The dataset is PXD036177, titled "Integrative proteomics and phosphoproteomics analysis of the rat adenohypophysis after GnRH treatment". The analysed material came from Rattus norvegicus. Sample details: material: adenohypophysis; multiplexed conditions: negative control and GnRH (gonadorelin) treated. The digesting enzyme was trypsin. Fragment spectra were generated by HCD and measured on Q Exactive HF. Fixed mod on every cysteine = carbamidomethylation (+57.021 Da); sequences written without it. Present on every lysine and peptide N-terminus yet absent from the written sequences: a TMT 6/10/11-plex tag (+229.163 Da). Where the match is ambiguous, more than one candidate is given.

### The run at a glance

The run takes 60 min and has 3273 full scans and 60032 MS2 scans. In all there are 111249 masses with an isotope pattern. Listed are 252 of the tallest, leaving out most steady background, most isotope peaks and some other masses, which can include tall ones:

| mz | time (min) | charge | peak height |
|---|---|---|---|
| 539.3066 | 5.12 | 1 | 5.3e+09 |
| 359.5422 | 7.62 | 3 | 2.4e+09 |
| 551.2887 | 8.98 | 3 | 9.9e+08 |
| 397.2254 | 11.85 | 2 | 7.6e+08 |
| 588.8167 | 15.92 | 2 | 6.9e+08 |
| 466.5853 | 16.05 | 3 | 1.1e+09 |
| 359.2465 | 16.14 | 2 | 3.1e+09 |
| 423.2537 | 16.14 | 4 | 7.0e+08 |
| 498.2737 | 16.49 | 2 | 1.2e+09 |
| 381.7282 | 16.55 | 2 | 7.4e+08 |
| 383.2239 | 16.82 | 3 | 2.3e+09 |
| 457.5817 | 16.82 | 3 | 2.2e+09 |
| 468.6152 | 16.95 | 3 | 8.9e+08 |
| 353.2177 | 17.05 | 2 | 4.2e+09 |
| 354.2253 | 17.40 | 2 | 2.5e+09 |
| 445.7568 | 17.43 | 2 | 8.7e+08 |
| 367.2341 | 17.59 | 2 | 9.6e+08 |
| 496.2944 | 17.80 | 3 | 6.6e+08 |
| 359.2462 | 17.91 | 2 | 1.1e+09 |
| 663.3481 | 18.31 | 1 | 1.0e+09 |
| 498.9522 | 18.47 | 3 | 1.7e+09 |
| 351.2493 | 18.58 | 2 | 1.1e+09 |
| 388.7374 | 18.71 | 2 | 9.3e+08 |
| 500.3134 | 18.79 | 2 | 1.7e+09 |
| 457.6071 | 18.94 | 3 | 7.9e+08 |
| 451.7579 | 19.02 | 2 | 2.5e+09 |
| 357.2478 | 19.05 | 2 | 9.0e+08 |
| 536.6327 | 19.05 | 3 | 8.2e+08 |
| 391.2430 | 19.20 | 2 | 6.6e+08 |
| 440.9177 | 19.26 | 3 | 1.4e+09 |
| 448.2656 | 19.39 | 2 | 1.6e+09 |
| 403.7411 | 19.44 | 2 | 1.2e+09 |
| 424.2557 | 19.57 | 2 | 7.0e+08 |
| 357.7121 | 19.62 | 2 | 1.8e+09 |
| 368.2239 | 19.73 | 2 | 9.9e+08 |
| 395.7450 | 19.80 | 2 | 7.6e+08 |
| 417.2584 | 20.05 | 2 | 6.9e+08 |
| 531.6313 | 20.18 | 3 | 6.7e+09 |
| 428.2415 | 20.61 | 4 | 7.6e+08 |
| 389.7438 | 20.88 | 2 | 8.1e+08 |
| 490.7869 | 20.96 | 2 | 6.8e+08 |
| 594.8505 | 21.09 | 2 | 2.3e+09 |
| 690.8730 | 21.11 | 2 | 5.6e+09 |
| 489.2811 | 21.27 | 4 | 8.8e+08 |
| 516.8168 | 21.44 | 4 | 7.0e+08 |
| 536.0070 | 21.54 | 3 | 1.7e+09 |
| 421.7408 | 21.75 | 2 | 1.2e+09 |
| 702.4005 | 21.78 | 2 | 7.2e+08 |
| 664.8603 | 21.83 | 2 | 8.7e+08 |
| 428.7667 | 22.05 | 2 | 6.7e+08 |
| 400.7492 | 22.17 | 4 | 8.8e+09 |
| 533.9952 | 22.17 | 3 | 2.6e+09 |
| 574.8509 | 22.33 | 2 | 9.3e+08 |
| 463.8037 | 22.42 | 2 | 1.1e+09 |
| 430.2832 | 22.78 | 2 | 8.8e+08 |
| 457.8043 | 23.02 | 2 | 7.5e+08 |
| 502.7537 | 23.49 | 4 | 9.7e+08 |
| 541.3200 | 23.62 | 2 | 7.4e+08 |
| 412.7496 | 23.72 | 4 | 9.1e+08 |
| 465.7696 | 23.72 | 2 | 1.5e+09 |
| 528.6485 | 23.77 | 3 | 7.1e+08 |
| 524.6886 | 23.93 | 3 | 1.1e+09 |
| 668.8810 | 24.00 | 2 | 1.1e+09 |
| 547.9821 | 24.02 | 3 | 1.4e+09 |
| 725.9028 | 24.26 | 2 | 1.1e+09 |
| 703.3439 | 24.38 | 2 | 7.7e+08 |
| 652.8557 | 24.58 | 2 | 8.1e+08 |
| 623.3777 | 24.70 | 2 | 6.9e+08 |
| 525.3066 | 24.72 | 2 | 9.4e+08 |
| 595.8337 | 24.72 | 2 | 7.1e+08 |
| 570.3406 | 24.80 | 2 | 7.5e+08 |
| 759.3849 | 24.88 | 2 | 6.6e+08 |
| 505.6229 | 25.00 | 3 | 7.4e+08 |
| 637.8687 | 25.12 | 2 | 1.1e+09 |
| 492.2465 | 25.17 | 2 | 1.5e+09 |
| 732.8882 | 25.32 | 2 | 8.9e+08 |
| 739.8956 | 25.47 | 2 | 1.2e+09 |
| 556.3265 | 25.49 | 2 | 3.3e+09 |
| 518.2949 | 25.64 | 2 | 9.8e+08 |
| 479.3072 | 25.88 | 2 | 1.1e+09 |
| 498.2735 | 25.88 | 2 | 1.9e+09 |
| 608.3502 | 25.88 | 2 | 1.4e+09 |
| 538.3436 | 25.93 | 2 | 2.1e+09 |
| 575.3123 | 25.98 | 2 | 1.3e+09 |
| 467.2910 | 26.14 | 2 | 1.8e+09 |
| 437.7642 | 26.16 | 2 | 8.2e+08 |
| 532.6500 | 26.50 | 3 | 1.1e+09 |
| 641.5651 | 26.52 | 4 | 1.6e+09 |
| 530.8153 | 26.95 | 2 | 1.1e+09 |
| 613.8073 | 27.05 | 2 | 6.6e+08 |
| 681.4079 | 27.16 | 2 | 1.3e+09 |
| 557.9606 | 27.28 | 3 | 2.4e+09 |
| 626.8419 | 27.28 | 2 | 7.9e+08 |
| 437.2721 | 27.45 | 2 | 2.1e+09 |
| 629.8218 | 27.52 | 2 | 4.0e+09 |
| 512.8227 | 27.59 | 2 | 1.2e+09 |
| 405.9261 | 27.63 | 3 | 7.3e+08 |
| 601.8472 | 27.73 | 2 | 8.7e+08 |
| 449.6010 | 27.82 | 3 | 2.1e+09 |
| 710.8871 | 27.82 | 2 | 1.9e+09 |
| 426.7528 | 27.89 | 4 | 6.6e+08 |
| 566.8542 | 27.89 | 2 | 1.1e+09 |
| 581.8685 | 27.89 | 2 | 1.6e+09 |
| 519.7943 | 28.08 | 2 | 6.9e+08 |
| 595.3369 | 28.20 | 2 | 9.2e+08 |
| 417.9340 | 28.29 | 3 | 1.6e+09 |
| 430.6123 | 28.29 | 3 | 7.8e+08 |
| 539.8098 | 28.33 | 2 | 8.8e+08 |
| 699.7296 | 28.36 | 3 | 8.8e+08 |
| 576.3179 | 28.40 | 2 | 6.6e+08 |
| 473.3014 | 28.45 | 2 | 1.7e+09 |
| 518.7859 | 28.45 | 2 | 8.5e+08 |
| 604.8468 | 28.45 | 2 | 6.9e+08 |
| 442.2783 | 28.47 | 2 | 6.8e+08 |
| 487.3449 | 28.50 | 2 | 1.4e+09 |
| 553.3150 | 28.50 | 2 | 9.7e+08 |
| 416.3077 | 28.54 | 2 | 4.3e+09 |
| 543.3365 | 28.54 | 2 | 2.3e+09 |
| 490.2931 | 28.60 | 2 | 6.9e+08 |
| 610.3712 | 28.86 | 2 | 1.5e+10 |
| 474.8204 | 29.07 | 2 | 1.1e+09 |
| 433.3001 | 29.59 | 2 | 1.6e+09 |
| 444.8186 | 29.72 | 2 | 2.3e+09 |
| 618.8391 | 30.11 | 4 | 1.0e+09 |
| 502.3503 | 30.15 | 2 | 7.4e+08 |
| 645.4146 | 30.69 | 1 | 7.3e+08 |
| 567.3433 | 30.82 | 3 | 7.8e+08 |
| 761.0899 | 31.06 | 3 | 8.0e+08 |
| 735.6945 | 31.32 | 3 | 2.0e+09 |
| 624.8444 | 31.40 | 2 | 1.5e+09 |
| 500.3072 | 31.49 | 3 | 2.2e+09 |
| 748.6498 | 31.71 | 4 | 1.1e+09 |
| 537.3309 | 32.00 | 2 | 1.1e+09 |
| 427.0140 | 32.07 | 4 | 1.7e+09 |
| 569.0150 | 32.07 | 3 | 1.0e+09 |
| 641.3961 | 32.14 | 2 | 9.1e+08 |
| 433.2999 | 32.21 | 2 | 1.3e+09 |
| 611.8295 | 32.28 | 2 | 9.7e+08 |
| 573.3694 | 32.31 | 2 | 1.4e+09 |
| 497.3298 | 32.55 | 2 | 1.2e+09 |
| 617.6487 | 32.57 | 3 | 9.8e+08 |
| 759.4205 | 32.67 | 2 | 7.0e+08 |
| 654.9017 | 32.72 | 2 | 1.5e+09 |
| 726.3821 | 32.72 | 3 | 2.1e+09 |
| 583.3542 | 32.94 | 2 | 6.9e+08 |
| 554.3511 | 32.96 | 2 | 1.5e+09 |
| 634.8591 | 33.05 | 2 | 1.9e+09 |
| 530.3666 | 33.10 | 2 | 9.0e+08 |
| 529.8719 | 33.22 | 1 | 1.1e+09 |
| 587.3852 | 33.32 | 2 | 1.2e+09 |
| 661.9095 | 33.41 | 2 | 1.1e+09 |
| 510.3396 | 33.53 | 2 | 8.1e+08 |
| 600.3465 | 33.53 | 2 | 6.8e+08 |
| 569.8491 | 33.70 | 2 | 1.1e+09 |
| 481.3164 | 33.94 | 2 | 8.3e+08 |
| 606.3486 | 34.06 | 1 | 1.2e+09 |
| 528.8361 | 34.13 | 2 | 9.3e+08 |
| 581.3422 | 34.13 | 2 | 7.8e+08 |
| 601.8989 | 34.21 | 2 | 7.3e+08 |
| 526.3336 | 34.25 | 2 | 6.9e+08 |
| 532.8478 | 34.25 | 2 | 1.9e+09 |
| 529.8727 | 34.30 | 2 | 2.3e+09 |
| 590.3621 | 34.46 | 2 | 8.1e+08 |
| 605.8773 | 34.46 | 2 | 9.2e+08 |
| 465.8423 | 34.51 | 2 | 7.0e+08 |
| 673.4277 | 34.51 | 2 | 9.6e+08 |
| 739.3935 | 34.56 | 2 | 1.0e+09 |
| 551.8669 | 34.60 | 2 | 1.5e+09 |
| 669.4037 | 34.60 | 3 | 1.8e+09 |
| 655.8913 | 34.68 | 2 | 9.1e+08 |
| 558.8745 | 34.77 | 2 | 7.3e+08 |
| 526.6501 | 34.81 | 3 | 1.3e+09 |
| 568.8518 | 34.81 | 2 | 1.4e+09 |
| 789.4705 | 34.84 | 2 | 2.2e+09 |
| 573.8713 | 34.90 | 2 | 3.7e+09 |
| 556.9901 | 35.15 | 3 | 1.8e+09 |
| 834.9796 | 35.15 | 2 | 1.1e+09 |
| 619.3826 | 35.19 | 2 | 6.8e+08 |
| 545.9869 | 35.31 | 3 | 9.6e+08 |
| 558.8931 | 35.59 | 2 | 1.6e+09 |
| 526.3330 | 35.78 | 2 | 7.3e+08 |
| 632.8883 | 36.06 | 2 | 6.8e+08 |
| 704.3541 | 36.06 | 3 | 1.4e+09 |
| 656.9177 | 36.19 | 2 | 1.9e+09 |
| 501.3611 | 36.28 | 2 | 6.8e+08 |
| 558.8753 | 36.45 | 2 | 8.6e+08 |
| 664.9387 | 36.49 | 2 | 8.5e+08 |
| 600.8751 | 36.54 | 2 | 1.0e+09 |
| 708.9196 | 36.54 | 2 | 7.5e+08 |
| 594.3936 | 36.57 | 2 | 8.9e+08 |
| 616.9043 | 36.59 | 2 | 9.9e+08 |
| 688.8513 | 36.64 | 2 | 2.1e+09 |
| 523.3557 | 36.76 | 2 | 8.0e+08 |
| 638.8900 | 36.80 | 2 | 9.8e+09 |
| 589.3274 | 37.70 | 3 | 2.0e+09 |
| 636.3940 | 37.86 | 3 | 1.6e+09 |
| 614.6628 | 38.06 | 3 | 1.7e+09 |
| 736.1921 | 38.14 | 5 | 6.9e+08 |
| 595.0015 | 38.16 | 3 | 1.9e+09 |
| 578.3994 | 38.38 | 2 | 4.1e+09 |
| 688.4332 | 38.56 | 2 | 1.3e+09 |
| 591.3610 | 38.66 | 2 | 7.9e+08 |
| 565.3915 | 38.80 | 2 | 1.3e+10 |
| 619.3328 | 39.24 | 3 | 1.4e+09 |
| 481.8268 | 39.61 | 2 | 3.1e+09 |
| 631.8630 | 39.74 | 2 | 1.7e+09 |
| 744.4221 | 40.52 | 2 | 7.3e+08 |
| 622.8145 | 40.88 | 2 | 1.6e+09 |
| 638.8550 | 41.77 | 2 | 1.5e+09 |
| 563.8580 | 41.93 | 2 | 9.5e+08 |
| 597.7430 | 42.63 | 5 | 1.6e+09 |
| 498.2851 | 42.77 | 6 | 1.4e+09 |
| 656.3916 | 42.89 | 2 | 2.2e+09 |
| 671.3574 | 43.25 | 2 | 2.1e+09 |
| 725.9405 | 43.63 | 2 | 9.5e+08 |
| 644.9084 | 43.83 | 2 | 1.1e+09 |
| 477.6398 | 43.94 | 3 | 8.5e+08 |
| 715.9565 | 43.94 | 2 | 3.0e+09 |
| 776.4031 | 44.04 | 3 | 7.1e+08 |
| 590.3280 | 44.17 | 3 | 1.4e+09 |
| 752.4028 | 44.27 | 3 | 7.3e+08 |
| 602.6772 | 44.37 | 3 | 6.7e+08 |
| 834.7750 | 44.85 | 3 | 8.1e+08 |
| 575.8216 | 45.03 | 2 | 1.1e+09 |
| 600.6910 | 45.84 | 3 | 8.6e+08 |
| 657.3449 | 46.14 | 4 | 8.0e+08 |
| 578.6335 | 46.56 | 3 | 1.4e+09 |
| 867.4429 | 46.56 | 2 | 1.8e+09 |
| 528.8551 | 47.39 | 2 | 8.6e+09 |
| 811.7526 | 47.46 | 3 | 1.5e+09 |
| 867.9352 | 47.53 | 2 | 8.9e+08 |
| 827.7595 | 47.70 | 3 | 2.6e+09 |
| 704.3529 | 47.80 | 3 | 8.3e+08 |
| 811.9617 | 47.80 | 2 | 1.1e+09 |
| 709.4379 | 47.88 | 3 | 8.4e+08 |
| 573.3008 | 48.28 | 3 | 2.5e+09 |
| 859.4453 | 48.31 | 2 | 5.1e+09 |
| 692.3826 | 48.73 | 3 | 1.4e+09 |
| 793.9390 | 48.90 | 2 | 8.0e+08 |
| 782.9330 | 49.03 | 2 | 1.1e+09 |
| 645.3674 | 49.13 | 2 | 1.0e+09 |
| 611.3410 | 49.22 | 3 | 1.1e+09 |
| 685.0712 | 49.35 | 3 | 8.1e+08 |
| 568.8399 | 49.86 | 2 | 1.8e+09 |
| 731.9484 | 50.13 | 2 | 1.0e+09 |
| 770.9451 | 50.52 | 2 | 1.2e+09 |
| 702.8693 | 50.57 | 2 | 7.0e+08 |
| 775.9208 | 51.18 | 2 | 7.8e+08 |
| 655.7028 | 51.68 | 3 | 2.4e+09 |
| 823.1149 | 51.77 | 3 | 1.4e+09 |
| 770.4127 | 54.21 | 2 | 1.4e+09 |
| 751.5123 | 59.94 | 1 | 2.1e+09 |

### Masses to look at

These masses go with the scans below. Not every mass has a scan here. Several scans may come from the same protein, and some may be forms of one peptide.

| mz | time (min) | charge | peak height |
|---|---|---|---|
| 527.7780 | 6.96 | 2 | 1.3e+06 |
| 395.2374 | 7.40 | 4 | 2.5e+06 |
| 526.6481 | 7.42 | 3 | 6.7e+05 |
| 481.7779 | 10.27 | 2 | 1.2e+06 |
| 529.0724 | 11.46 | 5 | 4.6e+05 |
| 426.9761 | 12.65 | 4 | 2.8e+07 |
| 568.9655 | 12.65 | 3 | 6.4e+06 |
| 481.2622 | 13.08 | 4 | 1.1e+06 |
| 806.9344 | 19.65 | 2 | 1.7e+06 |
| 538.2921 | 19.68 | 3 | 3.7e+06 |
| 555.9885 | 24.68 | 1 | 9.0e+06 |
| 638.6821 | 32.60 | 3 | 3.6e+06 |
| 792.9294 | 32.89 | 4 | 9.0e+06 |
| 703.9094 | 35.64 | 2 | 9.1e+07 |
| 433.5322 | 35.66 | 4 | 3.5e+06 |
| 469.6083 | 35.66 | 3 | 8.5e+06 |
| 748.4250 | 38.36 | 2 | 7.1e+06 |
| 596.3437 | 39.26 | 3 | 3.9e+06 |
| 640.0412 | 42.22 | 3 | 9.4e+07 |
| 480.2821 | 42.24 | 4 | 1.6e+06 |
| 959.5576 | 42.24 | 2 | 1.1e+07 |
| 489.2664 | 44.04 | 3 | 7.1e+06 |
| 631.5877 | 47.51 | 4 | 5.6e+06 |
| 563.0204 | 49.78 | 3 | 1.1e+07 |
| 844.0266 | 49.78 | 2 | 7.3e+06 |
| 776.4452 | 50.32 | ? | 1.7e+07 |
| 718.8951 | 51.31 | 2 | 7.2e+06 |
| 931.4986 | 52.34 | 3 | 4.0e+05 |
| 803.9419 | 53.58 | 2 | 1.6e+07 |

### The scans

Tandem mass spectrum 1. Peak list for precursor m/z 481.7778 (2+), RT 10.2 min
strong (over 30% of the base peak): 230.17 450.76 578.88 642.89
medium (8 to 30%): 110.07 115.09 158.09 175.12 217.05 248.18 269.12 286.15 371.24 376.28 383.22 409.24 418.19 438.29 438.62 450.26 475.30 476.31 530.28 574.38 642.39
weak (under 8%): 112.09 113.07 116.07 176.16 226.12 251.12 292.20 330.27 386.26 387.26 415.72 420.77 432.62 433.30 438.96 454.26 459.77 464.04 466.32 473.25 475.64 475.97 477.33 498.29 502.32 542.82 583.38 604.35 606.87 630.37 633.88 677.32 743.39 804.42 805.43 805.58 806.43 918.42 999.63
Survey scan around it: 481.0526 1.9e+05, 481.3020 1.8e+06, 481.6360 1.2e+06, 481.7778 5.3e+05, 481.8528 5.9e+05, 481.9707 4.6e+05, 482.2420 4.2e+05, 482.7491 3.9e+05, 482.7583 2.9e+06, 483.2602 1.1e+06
Assignment: ETVATGR (probable, 90%)
Peak assignments:
112.09 imm. R-NH3
158.09 y1-NH3
175.12 y1
230.17 cleaved tag
604.35 y6
630.37 b4

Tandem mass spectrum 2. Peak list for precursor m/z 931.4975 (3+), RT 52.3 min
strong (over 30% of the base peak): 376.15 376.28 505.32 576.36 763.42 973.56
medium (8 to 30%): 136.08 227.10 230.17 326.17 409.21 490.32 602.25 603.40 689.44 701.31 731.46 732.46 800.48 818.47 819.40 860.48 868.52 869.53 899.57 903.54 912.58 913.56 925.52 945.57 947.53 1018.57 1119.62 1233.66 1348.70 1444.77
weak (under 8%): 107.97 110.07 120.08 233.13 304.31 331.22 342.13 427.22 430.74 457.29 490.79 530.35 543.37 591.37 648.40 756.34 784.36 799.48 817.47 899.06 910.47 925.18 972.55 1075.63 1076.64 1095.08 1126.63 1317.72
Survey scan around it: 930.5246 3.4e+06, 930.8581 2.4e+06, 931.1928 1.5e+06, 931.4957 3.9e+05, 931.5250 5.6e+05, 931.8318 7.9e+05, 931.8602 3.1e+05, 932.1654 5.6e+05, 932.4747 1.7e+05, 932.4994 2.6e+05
Assignment: TFLGDPIPYDPEVTAEELAEK (secure, 99%)
Peak assignments:
120.08 imm. F
136.08 imm. Y
227.10 internal-PE
230.17 cleaved tag
326.17 internal-DPI
331.22 b1
342.13 internal-DPE
376.15 internal-PYD
376.28 y1
427.22 internal-PEVT
505.32 y2
576.36 y3
591.37 b3
602.25 internal-PYDPE
648.40 b4
689.44 y4
763.42 b5
800.48 y5-H2O
860.48 b6
910.47 y14++
945.57 a7
947.53 y6
973.56 b7
1018.57 y7
1119.62 y8
1233.66 b9
1348.70 b10
1444.77 y11

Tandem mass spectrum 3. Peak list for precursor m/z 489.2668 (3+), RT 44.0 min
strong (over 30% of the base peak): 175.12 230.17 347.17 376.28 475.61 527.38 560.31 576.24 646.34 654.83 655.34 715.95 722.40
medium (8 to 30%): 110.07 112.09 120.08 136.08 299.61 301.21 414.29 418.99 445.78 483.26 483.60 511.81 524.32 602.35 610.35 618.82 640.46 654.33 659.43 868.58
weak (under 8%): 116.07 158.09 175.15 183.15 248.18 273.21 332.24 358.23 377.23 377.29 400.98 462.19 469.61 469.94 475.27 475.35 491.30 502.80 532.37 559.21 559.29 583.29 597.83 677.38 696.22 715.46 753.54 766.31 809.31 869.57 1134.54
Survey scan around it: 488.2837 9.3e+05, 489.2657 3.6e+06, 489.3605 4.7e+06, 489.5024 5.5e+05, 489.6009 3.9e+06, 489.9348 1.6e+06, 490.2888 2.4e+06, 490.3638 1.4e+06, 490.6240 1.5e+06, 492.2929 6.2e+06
Assignment: AILILDNDGDR and a sodium ion in place of a proton (+21.982 Da), position not fixed by the fragments (probable, 90%)
Peak assignments:
112.09 imm. R-NH3
158.09 y1-NH3
175.12 y1
230.17 cleaved tag
273.21 a1
301.21 b1
347.17 y3
414.29 b2
462.19 y4
483.26 precursor-H2O+++
483.60 precursor-NH3+++
527.38 b3
559.21 y5-NH3
576.24 y5
583.29 y10++
640.46 b4
696.22 y6-NH3
753.54 b5
809.31 y7-NH3

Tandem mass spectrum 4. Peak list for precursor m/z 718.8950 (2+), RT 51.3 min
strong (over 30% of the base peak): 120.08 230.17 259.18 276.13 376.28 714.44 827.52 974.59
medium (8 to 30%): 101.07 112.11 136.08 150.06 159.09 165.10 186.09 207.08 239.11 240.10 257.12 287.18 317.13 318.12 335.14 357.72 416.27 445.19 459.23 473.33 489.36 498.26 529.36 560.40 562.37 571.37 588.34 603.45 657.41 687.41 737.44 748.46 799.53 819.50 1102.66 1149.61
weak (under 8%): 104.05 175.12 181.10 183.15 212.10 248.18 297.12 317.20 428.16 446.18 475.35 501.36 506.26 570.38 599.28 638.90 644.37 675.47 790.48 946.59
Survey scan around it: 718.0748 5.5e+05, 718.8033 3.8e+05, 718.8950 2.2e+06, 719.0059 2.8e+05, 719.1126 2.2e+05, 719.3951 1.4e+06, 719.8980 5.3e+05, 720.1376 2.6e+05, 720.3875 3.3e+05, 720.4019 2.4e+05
Assignment: SVIQGLFQQGM (secure, 99%)
Peak assignments:
101.07 imm. Q
104.05 imm. M
120.08 imm. F
150.06 y1
186.09 internal-QG
207.08 y2
230.17 cleaved tag
257.12 internal-QQ
276.13 internal-FQ
317.13 y3-H2O
317.20 b1
318.12 y3-NH3
335.14 y3
416.27 b2
445.19 y4-H2O
501.36 a3
529.36 b3
657.41 b4
714.44 b5
799.53 a6
827.52 b6
974.59 b7
1102.66 b8

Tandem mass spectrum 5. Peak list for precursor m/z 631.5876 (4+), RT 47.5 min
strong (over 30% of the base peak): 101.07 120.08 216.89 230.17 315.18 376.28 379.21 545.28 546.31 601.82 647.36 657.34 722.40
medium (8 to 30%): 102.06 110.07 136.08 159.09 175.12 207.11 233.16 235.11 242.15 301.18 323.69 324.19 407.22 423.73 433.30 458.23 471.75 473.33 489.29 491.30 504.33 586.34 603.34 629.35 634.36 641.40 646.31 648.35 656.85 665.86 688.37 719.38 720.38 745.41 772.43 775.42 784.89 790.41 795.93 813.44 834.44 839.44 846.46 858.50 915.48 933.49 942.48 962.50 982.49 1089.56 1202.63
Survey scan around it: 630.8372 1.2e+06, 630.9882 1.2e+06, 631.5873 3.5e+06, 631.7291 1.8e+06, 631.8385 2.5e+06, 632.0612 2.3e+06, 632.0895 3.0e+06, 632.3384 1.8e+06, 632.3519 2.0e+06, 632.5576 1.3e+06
Assignment: GTTGTQASFLQLFEGDHQK (secure, 99%)
Peak assignments:
101.07 imm. Q
102.06 imm. E
110.07 imm. H
120.08 imm. F
207.11 internal-SF-CO
230.17 cleaved tag
235.11 internal-SF
242.15 internal-LQ
376.28 y1
407.22 y5++
471.75 y6++
489.29 b3
504.33 y2
545.28 y7++
546.31 b4
601.82 y8++
629.35 b5-H2O
641.40 y3
647.36 b5
656.85 y9-H2O++
657.34 y9-NH3++
665.86 y9++
722.40 y10++
775.42 b6
795.93 y11++
813.44 y5
839.44 y12++
846.46 b7
915.48 b8-H2O
933.49 b8
942.48 y6
1089.56 y7
1202.63 y8

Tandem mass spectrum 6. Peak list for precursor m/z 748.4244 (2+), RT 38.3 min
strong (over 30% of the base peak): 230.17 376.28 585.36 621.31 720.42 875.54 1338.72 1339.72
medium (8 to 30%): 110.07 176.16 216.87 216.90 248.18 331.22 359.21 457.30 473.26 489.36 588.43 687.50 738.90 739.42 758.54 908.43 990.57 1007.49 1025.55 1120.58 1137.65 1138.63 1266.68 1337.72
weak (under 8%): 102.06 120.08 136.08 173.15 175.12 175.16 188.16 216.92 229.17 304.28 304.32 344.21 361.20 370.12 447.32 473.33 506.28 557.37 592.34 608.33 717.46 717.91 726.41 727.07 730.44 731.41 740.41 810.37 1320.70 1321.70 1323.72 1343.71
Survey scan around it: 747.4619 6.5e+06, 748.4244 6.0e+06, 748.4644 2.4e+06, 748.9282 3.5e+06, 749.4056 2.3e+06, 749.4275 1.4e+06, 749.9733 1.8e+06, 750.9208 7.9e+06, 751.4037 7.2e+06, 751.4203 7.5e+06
Assignment: EFDGTEVLK (secure, 99%)
Peak assignments:
102.06 imm. E
120.08 imm. F
230.17 cleaved tag
331.22 a1
359.21 b1
376.28 y1
489.36 y2
506.28 b2
588.43 y3
621.31 b3
717.46 y4
739.42 precursor-H2O++
875.54 y6
908.43 b6
990.57 y7
1007.49 b7
1120.58 b8
1137.65 y8

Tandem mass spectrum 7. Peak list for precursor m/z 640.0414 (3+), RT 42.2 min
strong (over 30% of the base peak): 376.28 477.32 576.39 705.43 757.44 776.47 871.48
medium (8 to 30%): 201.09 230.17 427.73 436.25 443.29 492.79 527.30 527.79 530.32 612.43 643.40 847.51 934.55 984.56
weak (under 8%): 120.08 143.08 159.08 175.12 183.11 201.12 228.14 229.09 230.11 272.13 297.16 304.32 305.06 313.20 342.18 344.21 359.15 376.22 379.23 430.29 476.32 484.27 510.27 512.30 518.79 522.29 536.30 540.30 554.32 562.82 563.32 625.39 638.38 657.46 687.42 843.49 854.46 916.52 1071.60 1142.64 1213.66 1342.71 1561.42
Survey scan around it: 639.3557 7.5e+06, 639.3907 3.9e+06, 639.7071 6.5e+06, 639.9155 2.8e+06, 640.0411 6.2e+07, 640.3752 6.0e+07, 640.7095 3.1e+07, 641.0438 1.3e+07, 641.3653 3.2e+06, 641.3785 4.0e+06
Assignment: NVSLNNLSAAEVTK (secure, 99%)
Peak assignments:
143.08 internal-AA
159.08 internal-SA
183.11 internal-SL-H2O
201.09 internal-AE
201.12 internal-SL
228.14 internal-LN
229.09 internal-NN
230.11 internal-SAA
230.17 cleaved tag
272.13 internal-AAE
342.18 internal-LNN
344.21 b1
359.15 internal-SAAE
376.28 y1
443.29 b2
477.32 y2
512.30 b3-H2O
530.32 b3
576.39 y3
625.39 b4-H2O
643.40 b4
687.42 y4-H2O
705.43 y4
757.44 b5
776.47 y5
843.49 a6
847.51 y6
854.46 b6-NH3
871.48 b6
916.52 y7-H2O
934.55 y7
984.56 b7
1071.60 b8
1142.64 b9
1342.71 b11

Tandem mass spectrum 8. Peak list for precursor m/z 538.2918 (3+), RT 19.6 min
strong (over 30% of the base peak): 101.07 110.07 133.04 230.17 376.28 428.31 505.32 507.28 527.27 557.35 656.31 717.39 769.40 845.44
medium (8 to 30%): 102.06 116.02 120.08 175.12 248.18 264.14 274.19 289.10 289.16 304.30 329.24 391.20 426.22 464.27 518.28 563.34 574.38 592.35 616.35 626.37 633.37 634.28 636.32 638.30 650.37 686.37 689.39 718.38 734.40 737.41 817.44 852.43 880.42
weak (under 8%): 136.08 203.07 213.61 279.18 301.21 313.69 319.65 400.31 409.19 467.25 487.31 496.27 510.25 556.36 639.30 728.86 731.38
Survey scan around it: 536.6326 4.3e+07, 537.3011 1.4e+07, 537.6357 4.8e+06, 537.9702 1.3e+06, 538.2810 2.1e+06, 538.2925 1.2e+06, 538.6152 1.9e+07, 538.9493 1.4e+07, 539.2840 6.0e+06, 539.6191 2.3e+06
Assignment: AYVSSDQQEK (secure, 99%)
Peak assignments:
101.07 imm. Q
102.06 imm. E
136.08 imm. Y
230.17 cleaved tag
301.21 b1
376.28 y1
464.27 b2
487.31 y2-H2O
505.32 y2
563.34 b3
616.35 y3-NH3
633.37 y3
650.37 b4
737.41 b5
852.43 b6

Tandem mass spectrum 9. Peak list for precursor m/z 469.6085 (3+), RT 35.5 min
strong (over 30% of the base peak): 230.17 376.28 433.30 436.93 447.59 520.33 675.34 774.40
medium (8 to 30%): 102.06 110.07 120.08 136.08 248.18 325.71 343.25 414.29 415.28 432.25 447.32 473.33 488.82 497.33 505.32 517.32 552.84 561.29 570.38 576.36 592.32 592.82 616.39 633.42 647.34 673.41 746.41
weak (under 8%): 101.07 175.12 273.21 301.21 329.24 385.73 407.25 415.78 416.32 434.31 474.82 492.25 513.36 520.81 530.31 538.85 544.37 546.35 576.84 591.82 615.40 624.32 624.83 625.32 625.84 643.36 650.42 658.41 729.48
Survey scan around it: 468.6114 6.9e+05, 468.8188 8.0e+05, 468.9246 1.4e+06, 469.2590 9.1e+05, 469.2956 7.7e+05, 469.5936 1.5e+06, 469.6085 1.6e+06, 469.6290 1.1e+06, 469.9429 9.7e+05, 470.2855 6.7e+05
Assignment: AMENVLSGK (secure, 99%)
Peak assignments:
102.06 imm. E
230.17 cleaved tag
273.21 a1
301.21 b1
376.28 y1
432.25 b2
433.30 y2
520.33 y3
561.29 b3
615.40 y4-H2O
616.39 y4-NH3
633.42 y4
647.34 a4
675.34 b4
746.41 a5
774.40 b5

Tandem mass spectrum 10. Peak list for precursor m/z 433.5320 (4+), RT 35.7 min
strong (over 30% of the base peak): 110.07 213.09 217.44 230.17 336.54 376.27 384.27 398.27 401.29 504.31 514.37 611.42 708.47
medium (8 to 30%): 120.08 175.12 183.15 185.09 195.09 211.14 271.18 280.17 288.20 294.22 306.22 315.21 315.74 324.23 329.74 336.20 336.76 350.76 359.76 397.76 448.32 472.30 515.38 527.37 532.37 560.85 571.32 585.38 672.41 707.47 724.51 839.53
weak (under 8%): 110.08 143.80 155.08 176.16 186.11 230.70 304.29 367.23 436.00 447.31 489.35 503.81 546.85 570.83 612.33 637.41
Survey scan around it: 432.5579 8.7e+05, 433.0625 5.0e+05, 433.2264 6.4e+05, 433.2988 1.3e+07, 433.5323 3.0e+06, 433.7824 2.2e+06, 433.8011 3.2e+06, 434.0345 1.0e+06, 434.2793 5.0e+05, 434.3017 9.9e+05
Assignment: KAHPDLPILIR (secure, 99%)
Peak assignments:
110.07 imm. H
175.12 y1
183.15 internal-LP-CO
185.09 internal-PD-CO
211.14 internal-LP
213.09 internal-PD
230.17 cleaved tag
271.18 y2-NH3
288.20 y2
294.22 b1++
306.22 y5++
324.23 internal-LPI
329.74 b2++
336.54 b5+++
398.27 b3++
401.29 y3
504.31 b5++
514.37 y4
560.85 b6++
611.42 y5
724.51 y6
839.53 y7

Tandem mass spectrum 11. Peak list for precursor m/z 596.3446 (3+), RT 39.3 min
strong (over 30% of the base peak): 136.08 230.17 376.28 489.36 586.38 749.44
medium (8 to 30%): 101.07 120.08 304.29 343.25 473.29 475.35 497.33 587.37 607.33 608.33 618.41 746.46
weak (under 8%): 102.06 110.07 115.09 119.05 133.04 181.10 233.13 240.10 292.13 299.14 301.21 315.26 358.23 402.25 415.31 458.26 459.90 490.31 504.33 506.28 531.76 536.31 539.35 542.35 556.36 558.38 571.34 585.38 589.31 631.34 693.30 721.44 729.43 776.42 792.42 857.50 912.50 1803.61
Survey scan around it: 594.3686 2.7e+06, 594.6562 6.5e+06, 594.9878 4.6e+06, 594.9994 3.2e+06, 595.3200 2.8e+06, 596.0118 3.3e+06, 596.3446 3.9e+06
Assignment: ATALYYQQELK via the M+1 peak (secure, 99%)
Peak assignments:
101.07 imm. Q
102.06 imm. E
136.08 imm. Y
230.17 cleaved tag
292.13 internal-YQ
301.21 b1
376.28 y1
402.25 b2
473.29 b3
489.36 y2
558.38 a4
586.38 b4
618.41 y3
721.44 a5
729.43 y4-NH3
746.46 y4
749.44 b5
857.50 y5-NH3
912.50 b6

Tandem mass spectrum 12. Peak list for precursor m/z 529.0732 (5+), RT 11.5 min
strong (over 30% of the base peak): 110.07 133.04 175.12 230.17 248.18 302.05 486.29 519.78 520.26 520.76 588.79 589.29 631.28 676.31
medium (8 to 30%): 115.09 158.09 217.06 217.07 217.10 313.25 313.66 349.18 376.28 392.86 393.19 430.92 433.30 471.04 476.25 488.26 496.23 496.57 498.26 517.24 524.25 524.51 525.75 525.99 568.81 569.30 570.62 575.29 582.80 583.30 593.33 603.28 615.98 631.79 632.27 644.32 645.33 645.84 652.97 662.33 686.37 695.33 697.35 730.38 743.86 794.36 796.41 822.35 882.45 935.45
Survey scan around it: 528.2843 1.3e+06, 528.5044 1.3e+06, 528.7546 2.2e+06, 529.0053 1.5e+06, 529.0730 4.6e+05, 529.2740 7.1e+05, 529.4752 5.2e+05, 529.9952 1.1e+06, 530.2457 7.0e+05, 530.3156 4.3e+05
Assignment: SHDGAVHKPYNCSHCGK (secure, 99%)
Peak assignments:
110.07 imm. H
133.04 imm. C(cam)
230.17 cleaved tag
313.66 b4++
349.18 b5++
376.28 y1
430.92 b8+++
433.30 y2
593.33 y3
615.98 y11+++
676.31 y9++
697.35 b5
730.38 y4
796.41 b6

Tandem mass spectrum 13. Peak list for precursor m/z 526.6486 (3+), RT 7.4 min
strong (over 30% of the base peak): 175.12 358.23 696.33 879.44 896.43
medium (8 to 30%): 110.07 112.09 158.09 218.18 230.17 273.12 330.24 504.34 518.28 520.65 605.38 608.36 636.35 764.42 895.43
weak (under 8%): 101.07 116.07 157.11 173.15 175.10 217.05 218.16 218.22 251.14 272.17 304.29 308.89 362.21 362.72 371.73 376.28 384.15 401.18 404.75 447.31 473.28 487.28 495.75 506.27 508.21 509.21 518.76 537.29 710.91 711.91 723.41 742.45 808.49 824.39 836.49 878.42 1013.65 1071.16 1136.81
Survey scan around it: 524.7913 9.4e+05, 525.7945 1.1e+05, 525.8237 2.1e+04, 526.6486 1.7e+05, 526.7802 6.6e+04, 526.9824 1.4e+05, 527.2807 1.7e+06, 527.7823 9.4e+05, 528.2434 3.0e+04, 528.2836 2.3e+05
Assignment: RHEAIHTGAK (probable, 90%)
Peak assignments:
110.07 imm. H
112.09 imm. R-NH3
230.17 cleaved tag
362.21 b4++
362.72 y5-H2O++
371.73 y5++
376.28 y1
447.31 y2
487.28 b6++
504.34 y3
520.65 precursor-H2O+++
605.38 y4
723.41 b4
742.45 y5
808.49 a5
836.49 b5

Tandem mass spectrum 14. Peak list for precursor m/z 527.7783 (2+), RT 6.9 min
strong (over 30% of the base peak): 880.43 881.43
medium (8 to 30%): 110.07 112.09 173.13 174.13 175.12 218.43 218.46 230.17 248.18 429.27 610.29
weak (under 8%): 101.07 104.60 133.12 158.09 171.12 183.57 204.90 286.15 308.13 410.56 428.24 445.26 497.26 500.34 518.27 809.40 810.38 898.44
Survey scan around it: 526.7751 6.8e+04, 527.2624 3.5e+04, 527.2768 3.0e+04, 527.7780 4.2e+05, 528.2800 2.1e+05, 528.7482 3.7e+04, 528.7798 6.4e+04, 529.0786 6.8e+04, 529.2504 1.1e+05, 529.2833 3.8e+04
Assignment: not identified

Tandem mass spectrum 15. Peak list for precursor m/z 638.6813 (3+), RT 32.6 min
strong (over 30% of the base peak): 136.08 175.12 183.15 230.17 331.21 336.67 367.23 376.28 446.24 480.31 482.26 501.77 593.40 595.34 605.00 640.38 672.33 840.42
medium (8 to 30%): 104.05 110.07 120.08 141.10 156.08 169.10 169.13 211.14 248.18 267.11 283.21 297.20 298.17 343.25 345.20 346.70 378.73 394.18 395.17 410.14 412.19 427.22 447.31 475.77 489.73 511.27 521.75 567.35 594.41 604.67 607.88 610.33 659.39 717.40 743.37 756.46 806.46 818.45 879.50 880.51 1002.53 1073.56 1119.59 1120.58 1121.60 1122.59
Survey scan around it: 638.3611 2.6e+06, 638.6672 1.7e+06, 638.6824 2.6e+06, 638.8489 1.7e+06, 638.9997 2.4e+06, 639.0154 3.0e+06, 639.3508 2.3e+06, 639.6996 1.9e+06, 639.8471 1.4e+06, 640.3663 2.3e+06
Assignment: DHIPITDSPVVVQQH (secure, 99%)
Peak assignments:
110.07 imm. H
156.08 y1
230.17 cleaved tag
267.11 y2-NH3
298.17 b3++
345.20 b1
346.70 b4++
394.18 y3-H2O
395.17 y3-NH3
412.19 y3
427.22 internal-PITD
482.26 b2
511.27 y4
567.35 a3
595.34 b3
610.33 y5
806.46 y7

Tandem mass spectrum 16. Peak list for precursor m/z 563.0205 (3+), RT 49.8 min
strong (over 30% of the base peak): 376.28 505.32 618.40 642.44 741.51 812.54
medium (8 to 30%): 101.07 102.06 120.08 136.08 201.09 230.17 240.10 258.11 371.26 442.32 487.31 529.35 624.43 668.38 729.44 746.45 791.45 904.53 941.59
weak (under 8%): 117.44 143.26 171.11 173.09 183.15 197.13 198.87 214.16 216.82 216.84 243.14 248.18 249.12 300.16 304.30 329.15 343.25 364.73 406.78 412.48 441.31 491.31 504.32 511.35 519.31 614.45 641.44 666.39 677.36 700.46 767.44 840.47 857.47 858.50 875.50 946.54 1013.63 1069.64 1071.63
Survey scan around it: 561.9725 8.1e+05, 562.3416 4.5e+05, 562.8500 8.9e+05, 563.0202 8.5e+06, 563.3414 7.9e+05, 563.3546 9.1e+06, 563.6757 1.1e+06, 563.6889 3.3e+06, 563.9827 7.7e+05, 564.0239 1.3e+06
Assignment: LVSIVAEQLEK (secure, 99%)
Peak assignments:
101.07 imm. Q
102.06 imm. E
171.11 internal-VA
173.09 internal-AE-CO
201.09 internal-AE
230.17 cleaved tag
240.10 internal-EQ-H2O
258.11 internal-EQ
300.16 internal-VAE
329.15 internal-AEQ
343.25 b1
364.73 y4-H2O++
376.28 y1
442.32 b2
487.31 y2-H2O
505.32 y2
511.35 b3-H2O
529.35 b3
614.45 a4
618.40 y3
624.43 b4-H2O
642.44 b4
729.44 y4-NH3
741.51 b5
746.45 y4
812.54 b6
875.50 y5
941.59 b7
946.54 y6
1069.64 b8

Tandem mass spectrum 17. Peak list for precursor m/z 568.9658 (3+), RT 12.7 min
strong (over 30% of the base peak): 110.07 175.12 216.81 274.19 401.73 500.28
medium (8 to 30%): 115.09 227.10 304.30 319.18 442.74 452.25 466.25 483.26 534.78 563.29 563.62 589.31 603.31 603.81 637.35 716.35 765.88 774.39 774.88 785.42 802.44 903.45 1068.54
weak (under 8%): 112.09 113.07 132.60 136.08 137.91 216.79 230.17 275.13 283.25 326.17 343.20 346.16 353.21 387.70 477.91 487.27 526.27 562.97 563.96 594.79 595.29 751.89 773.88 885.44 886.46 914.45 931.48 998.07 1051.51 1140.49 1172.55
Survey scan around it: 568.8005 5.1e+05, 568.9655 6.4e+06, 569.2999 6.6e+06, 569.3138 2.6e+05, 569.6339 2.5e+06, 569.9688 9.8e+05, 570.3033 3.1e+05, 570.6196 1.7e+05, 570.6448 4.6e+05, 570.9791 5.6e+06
Assignment: FRPGDEHHPEVR (secure, 98%)
Peak assignments:
110.07 imm. H
112.09 imm. R-NH3
175.12 y1
227.10 internal-PE
230.17 cleaved tag
274.19 y2
275.13 internal-HH
319.18 y5++
326.17 internal-PEV
387.70 y6++
401.73 b5++
466.25 b6++
483.26 y4-NH3
500.28 y4
526.27 b7-NH3++
534.78 b7++
562.97 precursor-H2O+++
563.29 precursor-NH3+++
563.62 precursor-NH3+++ isotope
594.79 b8-NH3++
603.31 b8++
603.81 b8++ isotope
637.35 y5
716.35 b10++
765.88 b11++
774.39 y6
785.42 b5-NH3
802.44 b5
885.44 y7-H2O
886.46 y7-H2O isotope
903.45 y7
914.45 b6-NH3
931.48 b6
1051.51 b7-NH3
1068.54 b7
1172.55 y10

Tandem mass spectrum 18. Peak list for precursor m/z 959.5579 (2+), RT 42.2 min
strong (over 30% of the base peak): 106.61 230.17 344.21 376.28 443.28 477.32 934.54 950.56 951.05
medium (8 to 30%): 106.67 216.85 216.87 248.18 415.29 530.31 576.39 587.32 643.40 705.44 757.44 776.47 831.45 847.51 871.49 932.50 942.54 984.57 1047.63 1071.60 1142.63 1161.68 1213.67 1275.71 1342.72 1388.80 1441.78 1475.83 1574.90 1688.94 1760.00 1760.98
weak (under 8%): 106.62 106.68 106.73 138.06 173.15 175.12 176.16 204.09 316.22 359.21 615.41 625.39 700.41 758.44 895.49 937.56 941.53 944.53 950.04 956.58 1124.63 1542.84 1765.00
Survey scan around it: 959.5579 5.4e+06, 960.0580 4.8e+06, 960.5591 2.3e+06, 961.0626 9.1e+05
The same neutral mass as scan 7, in a different charge state and at about the same time. Recurring here: scan 7's b11, y1, y2, y3, y4, y5, y6 and y7.
Assignment: NVSLNNLSAAEVTK (secure, 99%)
Peak assignments:
230.17 cleaved tag
316.22 a1
344.21 b1
376.28 y1
415.29 a2
443.28 b2
477.32 y2
530.31 b3
576.39 y3
615.41 a4
625.39 b4-H2O
643.40 b4
705.44 y4
757.44 b5
776.47 y5
847.51 y6
871.49 b6
934.54 y7
950.56 precursor-H2O++
951.05 precursor-NH3++
984.57 b7
1047.63 y8
1071.60 b8
1124.63 b9-H2O
1142.63 b9
1161.68 y9
1213.67 b10
1275.71 y10
1342.72 b11
1388.80 y11
1441.78 b12
1475.83 y12
1542.84 b13
1574.90 y13

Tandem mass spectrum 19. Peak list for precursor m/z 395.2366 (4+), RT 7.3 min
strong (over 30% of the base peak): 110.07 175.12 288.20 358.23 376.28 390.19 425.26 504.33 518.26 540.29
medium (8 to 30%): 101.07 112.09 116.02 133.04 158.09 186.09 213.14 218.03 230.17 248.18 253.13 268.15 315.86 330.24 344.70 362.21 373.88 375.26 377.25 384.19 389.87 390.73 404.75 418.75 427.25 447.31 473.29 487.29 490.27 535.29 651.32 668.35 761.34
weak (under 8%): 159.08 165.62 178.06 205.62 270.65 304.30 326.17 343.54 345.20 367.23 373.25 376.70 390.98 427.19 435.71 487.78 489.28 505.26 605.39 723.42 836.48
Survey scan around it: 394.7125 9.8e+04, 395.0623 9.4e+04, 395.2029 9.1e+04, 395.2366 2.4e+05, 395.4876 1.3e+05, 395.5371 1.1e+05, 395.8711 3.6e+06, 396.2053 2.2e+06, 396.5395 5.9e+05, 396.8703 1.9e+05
Same neutral mass as scan 13, at another charge and at about the same time. Shared peaks include that scan's b4, b4++, b5, b6++, y1, y2, y3 and y4.
Assignment: RHEAIHTGAK (probable, 95%)
Peak assignments:
110.07 imm. H
112.09 imm. R-NH3
230.17 cleaved tag
362.21 b4++
376.28 y1
390.73 precursor-H2O++++
390.98 precursor-NH3++++
418.75 b5++
447.31 y2
487.29 b6++
504.33 y3
605.39 y4
723.42 b4
836.48 b5

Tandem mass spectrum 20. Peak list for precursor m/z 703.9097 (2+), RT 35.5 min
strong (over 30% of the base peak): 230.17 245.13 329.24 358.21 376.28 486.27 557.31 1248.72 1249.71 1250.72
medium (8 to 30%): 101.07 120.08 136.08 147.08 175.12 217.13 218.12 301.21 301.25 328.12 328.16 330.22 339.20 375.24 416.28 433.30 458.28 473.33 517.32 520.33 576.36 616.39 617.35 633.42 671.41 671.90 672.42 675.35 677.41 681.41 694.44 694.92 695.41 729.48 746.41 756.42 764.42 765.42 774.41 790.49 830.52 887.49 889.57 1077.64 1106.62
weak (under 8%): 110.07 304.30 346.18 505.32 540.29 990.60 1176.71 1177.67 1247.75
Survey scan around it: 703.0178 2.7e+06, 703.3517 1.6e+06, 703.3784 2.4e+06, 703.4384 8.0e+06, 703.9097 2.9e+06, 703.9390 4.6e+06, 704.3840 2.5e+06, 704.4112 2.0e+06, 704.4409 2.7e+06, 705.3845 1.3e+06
Same neutral mass as scan 9, at another charge and at about the same time. Shared peaks include that scan's b1, b4, b5, y1, y2, y3 and y4.
Assignment: AMENVLSGK (secure, 99%)
Peak assignments:
230.17 cleaved tag
301.21 b1
376.28 y1
416.28 y2-NH3
433.30 y2
520.33 y3
616.39 y4-NH3
633.42 y4
675.35 b4
694.92 precursor-H2O++
695.41 precursor-NH3++
746.41 a5
774.41 b5
887.49 b6
1106.62 y8

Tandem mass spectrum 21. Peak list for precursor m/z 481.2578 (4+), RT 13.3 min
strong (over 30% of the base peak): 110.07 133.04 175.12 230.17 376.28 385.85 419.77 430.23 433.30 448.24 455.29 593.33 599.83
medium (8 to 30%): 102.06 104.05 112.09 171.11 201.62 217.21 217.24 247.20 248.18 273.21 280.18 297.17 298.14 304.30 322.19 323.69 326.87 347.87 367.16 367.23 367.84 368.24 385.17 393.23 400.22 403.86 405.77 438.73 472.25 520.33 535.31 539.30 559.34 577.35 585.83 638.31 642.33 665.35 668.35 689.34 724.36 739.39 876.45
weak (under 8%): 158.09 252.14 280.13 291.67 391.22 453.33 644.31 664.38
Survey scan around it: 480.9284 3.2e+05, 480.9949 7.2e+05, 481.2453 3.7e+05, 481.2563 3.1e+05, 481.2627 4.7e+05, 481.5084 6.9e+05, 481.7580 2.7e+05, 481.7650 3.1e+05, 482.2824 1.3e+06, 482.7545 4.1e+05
Assignment: KNHACEMCGK (secure, 99%)
Peak assignments:
102.06 imm. E
104.05 imm. M
110.07 imm. H
133.04 imm. C(cam)
230.17 cleaved tag
297.17 y3++
376.28 y1
400.22 b6+++
419.77 b3++
433.30 y2
455.29 b4++
535.31 b5++
593.33 y3
599.83 b6++
665.35 b7++
724.36 y4

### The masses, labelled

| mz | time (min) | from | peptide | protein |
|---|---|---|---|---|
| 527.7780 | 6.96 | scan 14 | unknown | - |
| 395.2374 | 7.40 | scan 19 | RHEAIHTGAK | Maz |
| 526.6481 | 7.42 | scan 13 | RHEAIHTGAK | Maz |
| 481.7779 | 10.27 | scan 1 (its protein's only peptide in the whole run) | ETVATGR | Micu3 (rests on one peptide) |
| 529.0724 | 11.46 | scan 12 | SHDGAVHKPYNCSHCGK | Maz |
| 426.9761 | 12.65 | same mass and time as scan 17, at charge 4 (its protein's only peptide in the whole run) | FRPGDEHHPEVR | Lhpp (rests on one peptide) |
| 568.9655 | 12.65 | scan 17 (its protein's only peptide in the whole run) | FRPGDEHHPEVR | Lhpp (rests on one peptide) |
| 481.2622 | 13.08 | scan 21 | KNHACEMCGK | Maz |
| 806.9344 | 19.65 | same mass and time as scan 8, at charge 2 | AYVSSDQQEK | Ift81 |
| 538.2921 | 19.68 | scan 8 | AYVSSDQQEK | Ift81 |
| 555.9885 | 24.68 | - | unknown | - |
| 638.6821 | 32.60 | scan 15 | DHIPITDSPVVVQQH | Nup155 |
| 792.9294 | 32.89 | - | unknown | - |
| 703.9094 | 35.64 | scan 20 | AMENVLSGK | Ndufa2 |
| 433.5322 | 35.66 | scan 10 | KAHPDLPILIR | Ndufa2 |
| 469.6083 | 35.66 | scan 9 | AMENVLSGK | Ndufa2 |
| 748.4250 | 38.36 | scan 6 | EFDGTEVLK | Ift81 |
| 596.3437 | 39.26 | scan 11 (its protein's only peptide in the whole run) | ATALYYQQELK via the M+1 peak | Gcc1 (rests on one peptide) |
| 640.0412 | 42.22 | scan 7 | NVSLNNLSAAEVTK | Ndufa2 |
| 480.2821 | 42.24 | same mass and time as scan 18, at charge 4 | NVSLNNLSAAEVTK | Ndufa2 |
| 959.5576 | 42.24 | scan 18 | NVSLNNLSAAEVTK | Ndufa2 |
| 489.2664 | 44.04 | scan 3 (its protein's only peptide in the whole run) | AILILDNDGDR + a sodium ion in place of a proton (+21.982 Da) (site open) | Copz1 (rests on one peptide) |
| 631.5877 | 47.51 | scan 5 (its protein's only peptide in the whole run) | GTTGTQASFLQLFEGDHQK | Adsl (rests on one peptide) |
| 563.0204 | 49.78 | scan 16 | LVSIVAEQLEK | Ogt |
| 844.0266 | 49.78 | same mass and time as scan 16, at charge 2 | LVSIVAEQLEK | Ogt |
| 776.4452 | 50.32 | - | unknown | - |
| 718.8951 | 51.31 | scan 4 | SVIQGLFQQGM | Acadsb |
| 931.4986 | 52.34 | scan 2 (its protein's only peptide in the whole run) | TFLGDPIPYDPEVTAEELAEK | Tmem68 (rests on one peptide) |
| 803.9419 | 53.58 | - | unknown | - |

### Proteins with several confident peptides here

- Scans 6 and 8: 2 peptides of Intraflagellar transport protein 81 homolog (Ift81, P83829). These scans cover residues 385-393 and 586-595 of its 675 residues.
- Scans 7, 9, 10, 18 and 20: 3 peptides of NADH dehydrogenase [ubiquinone] 1 alpha subcomplex subunit 2 (Ndufa2, D3ZS58). These scans cover residues 45-55 and 75-97 of its 98 residues.
- Scans 12, 13, 19 and 21: 3 peptides of MYC associated zinc finger protein (Maz, A0A8I5YBK6). These scans cover residues 394-403, 464-473 and 515-531 of its 680 residues.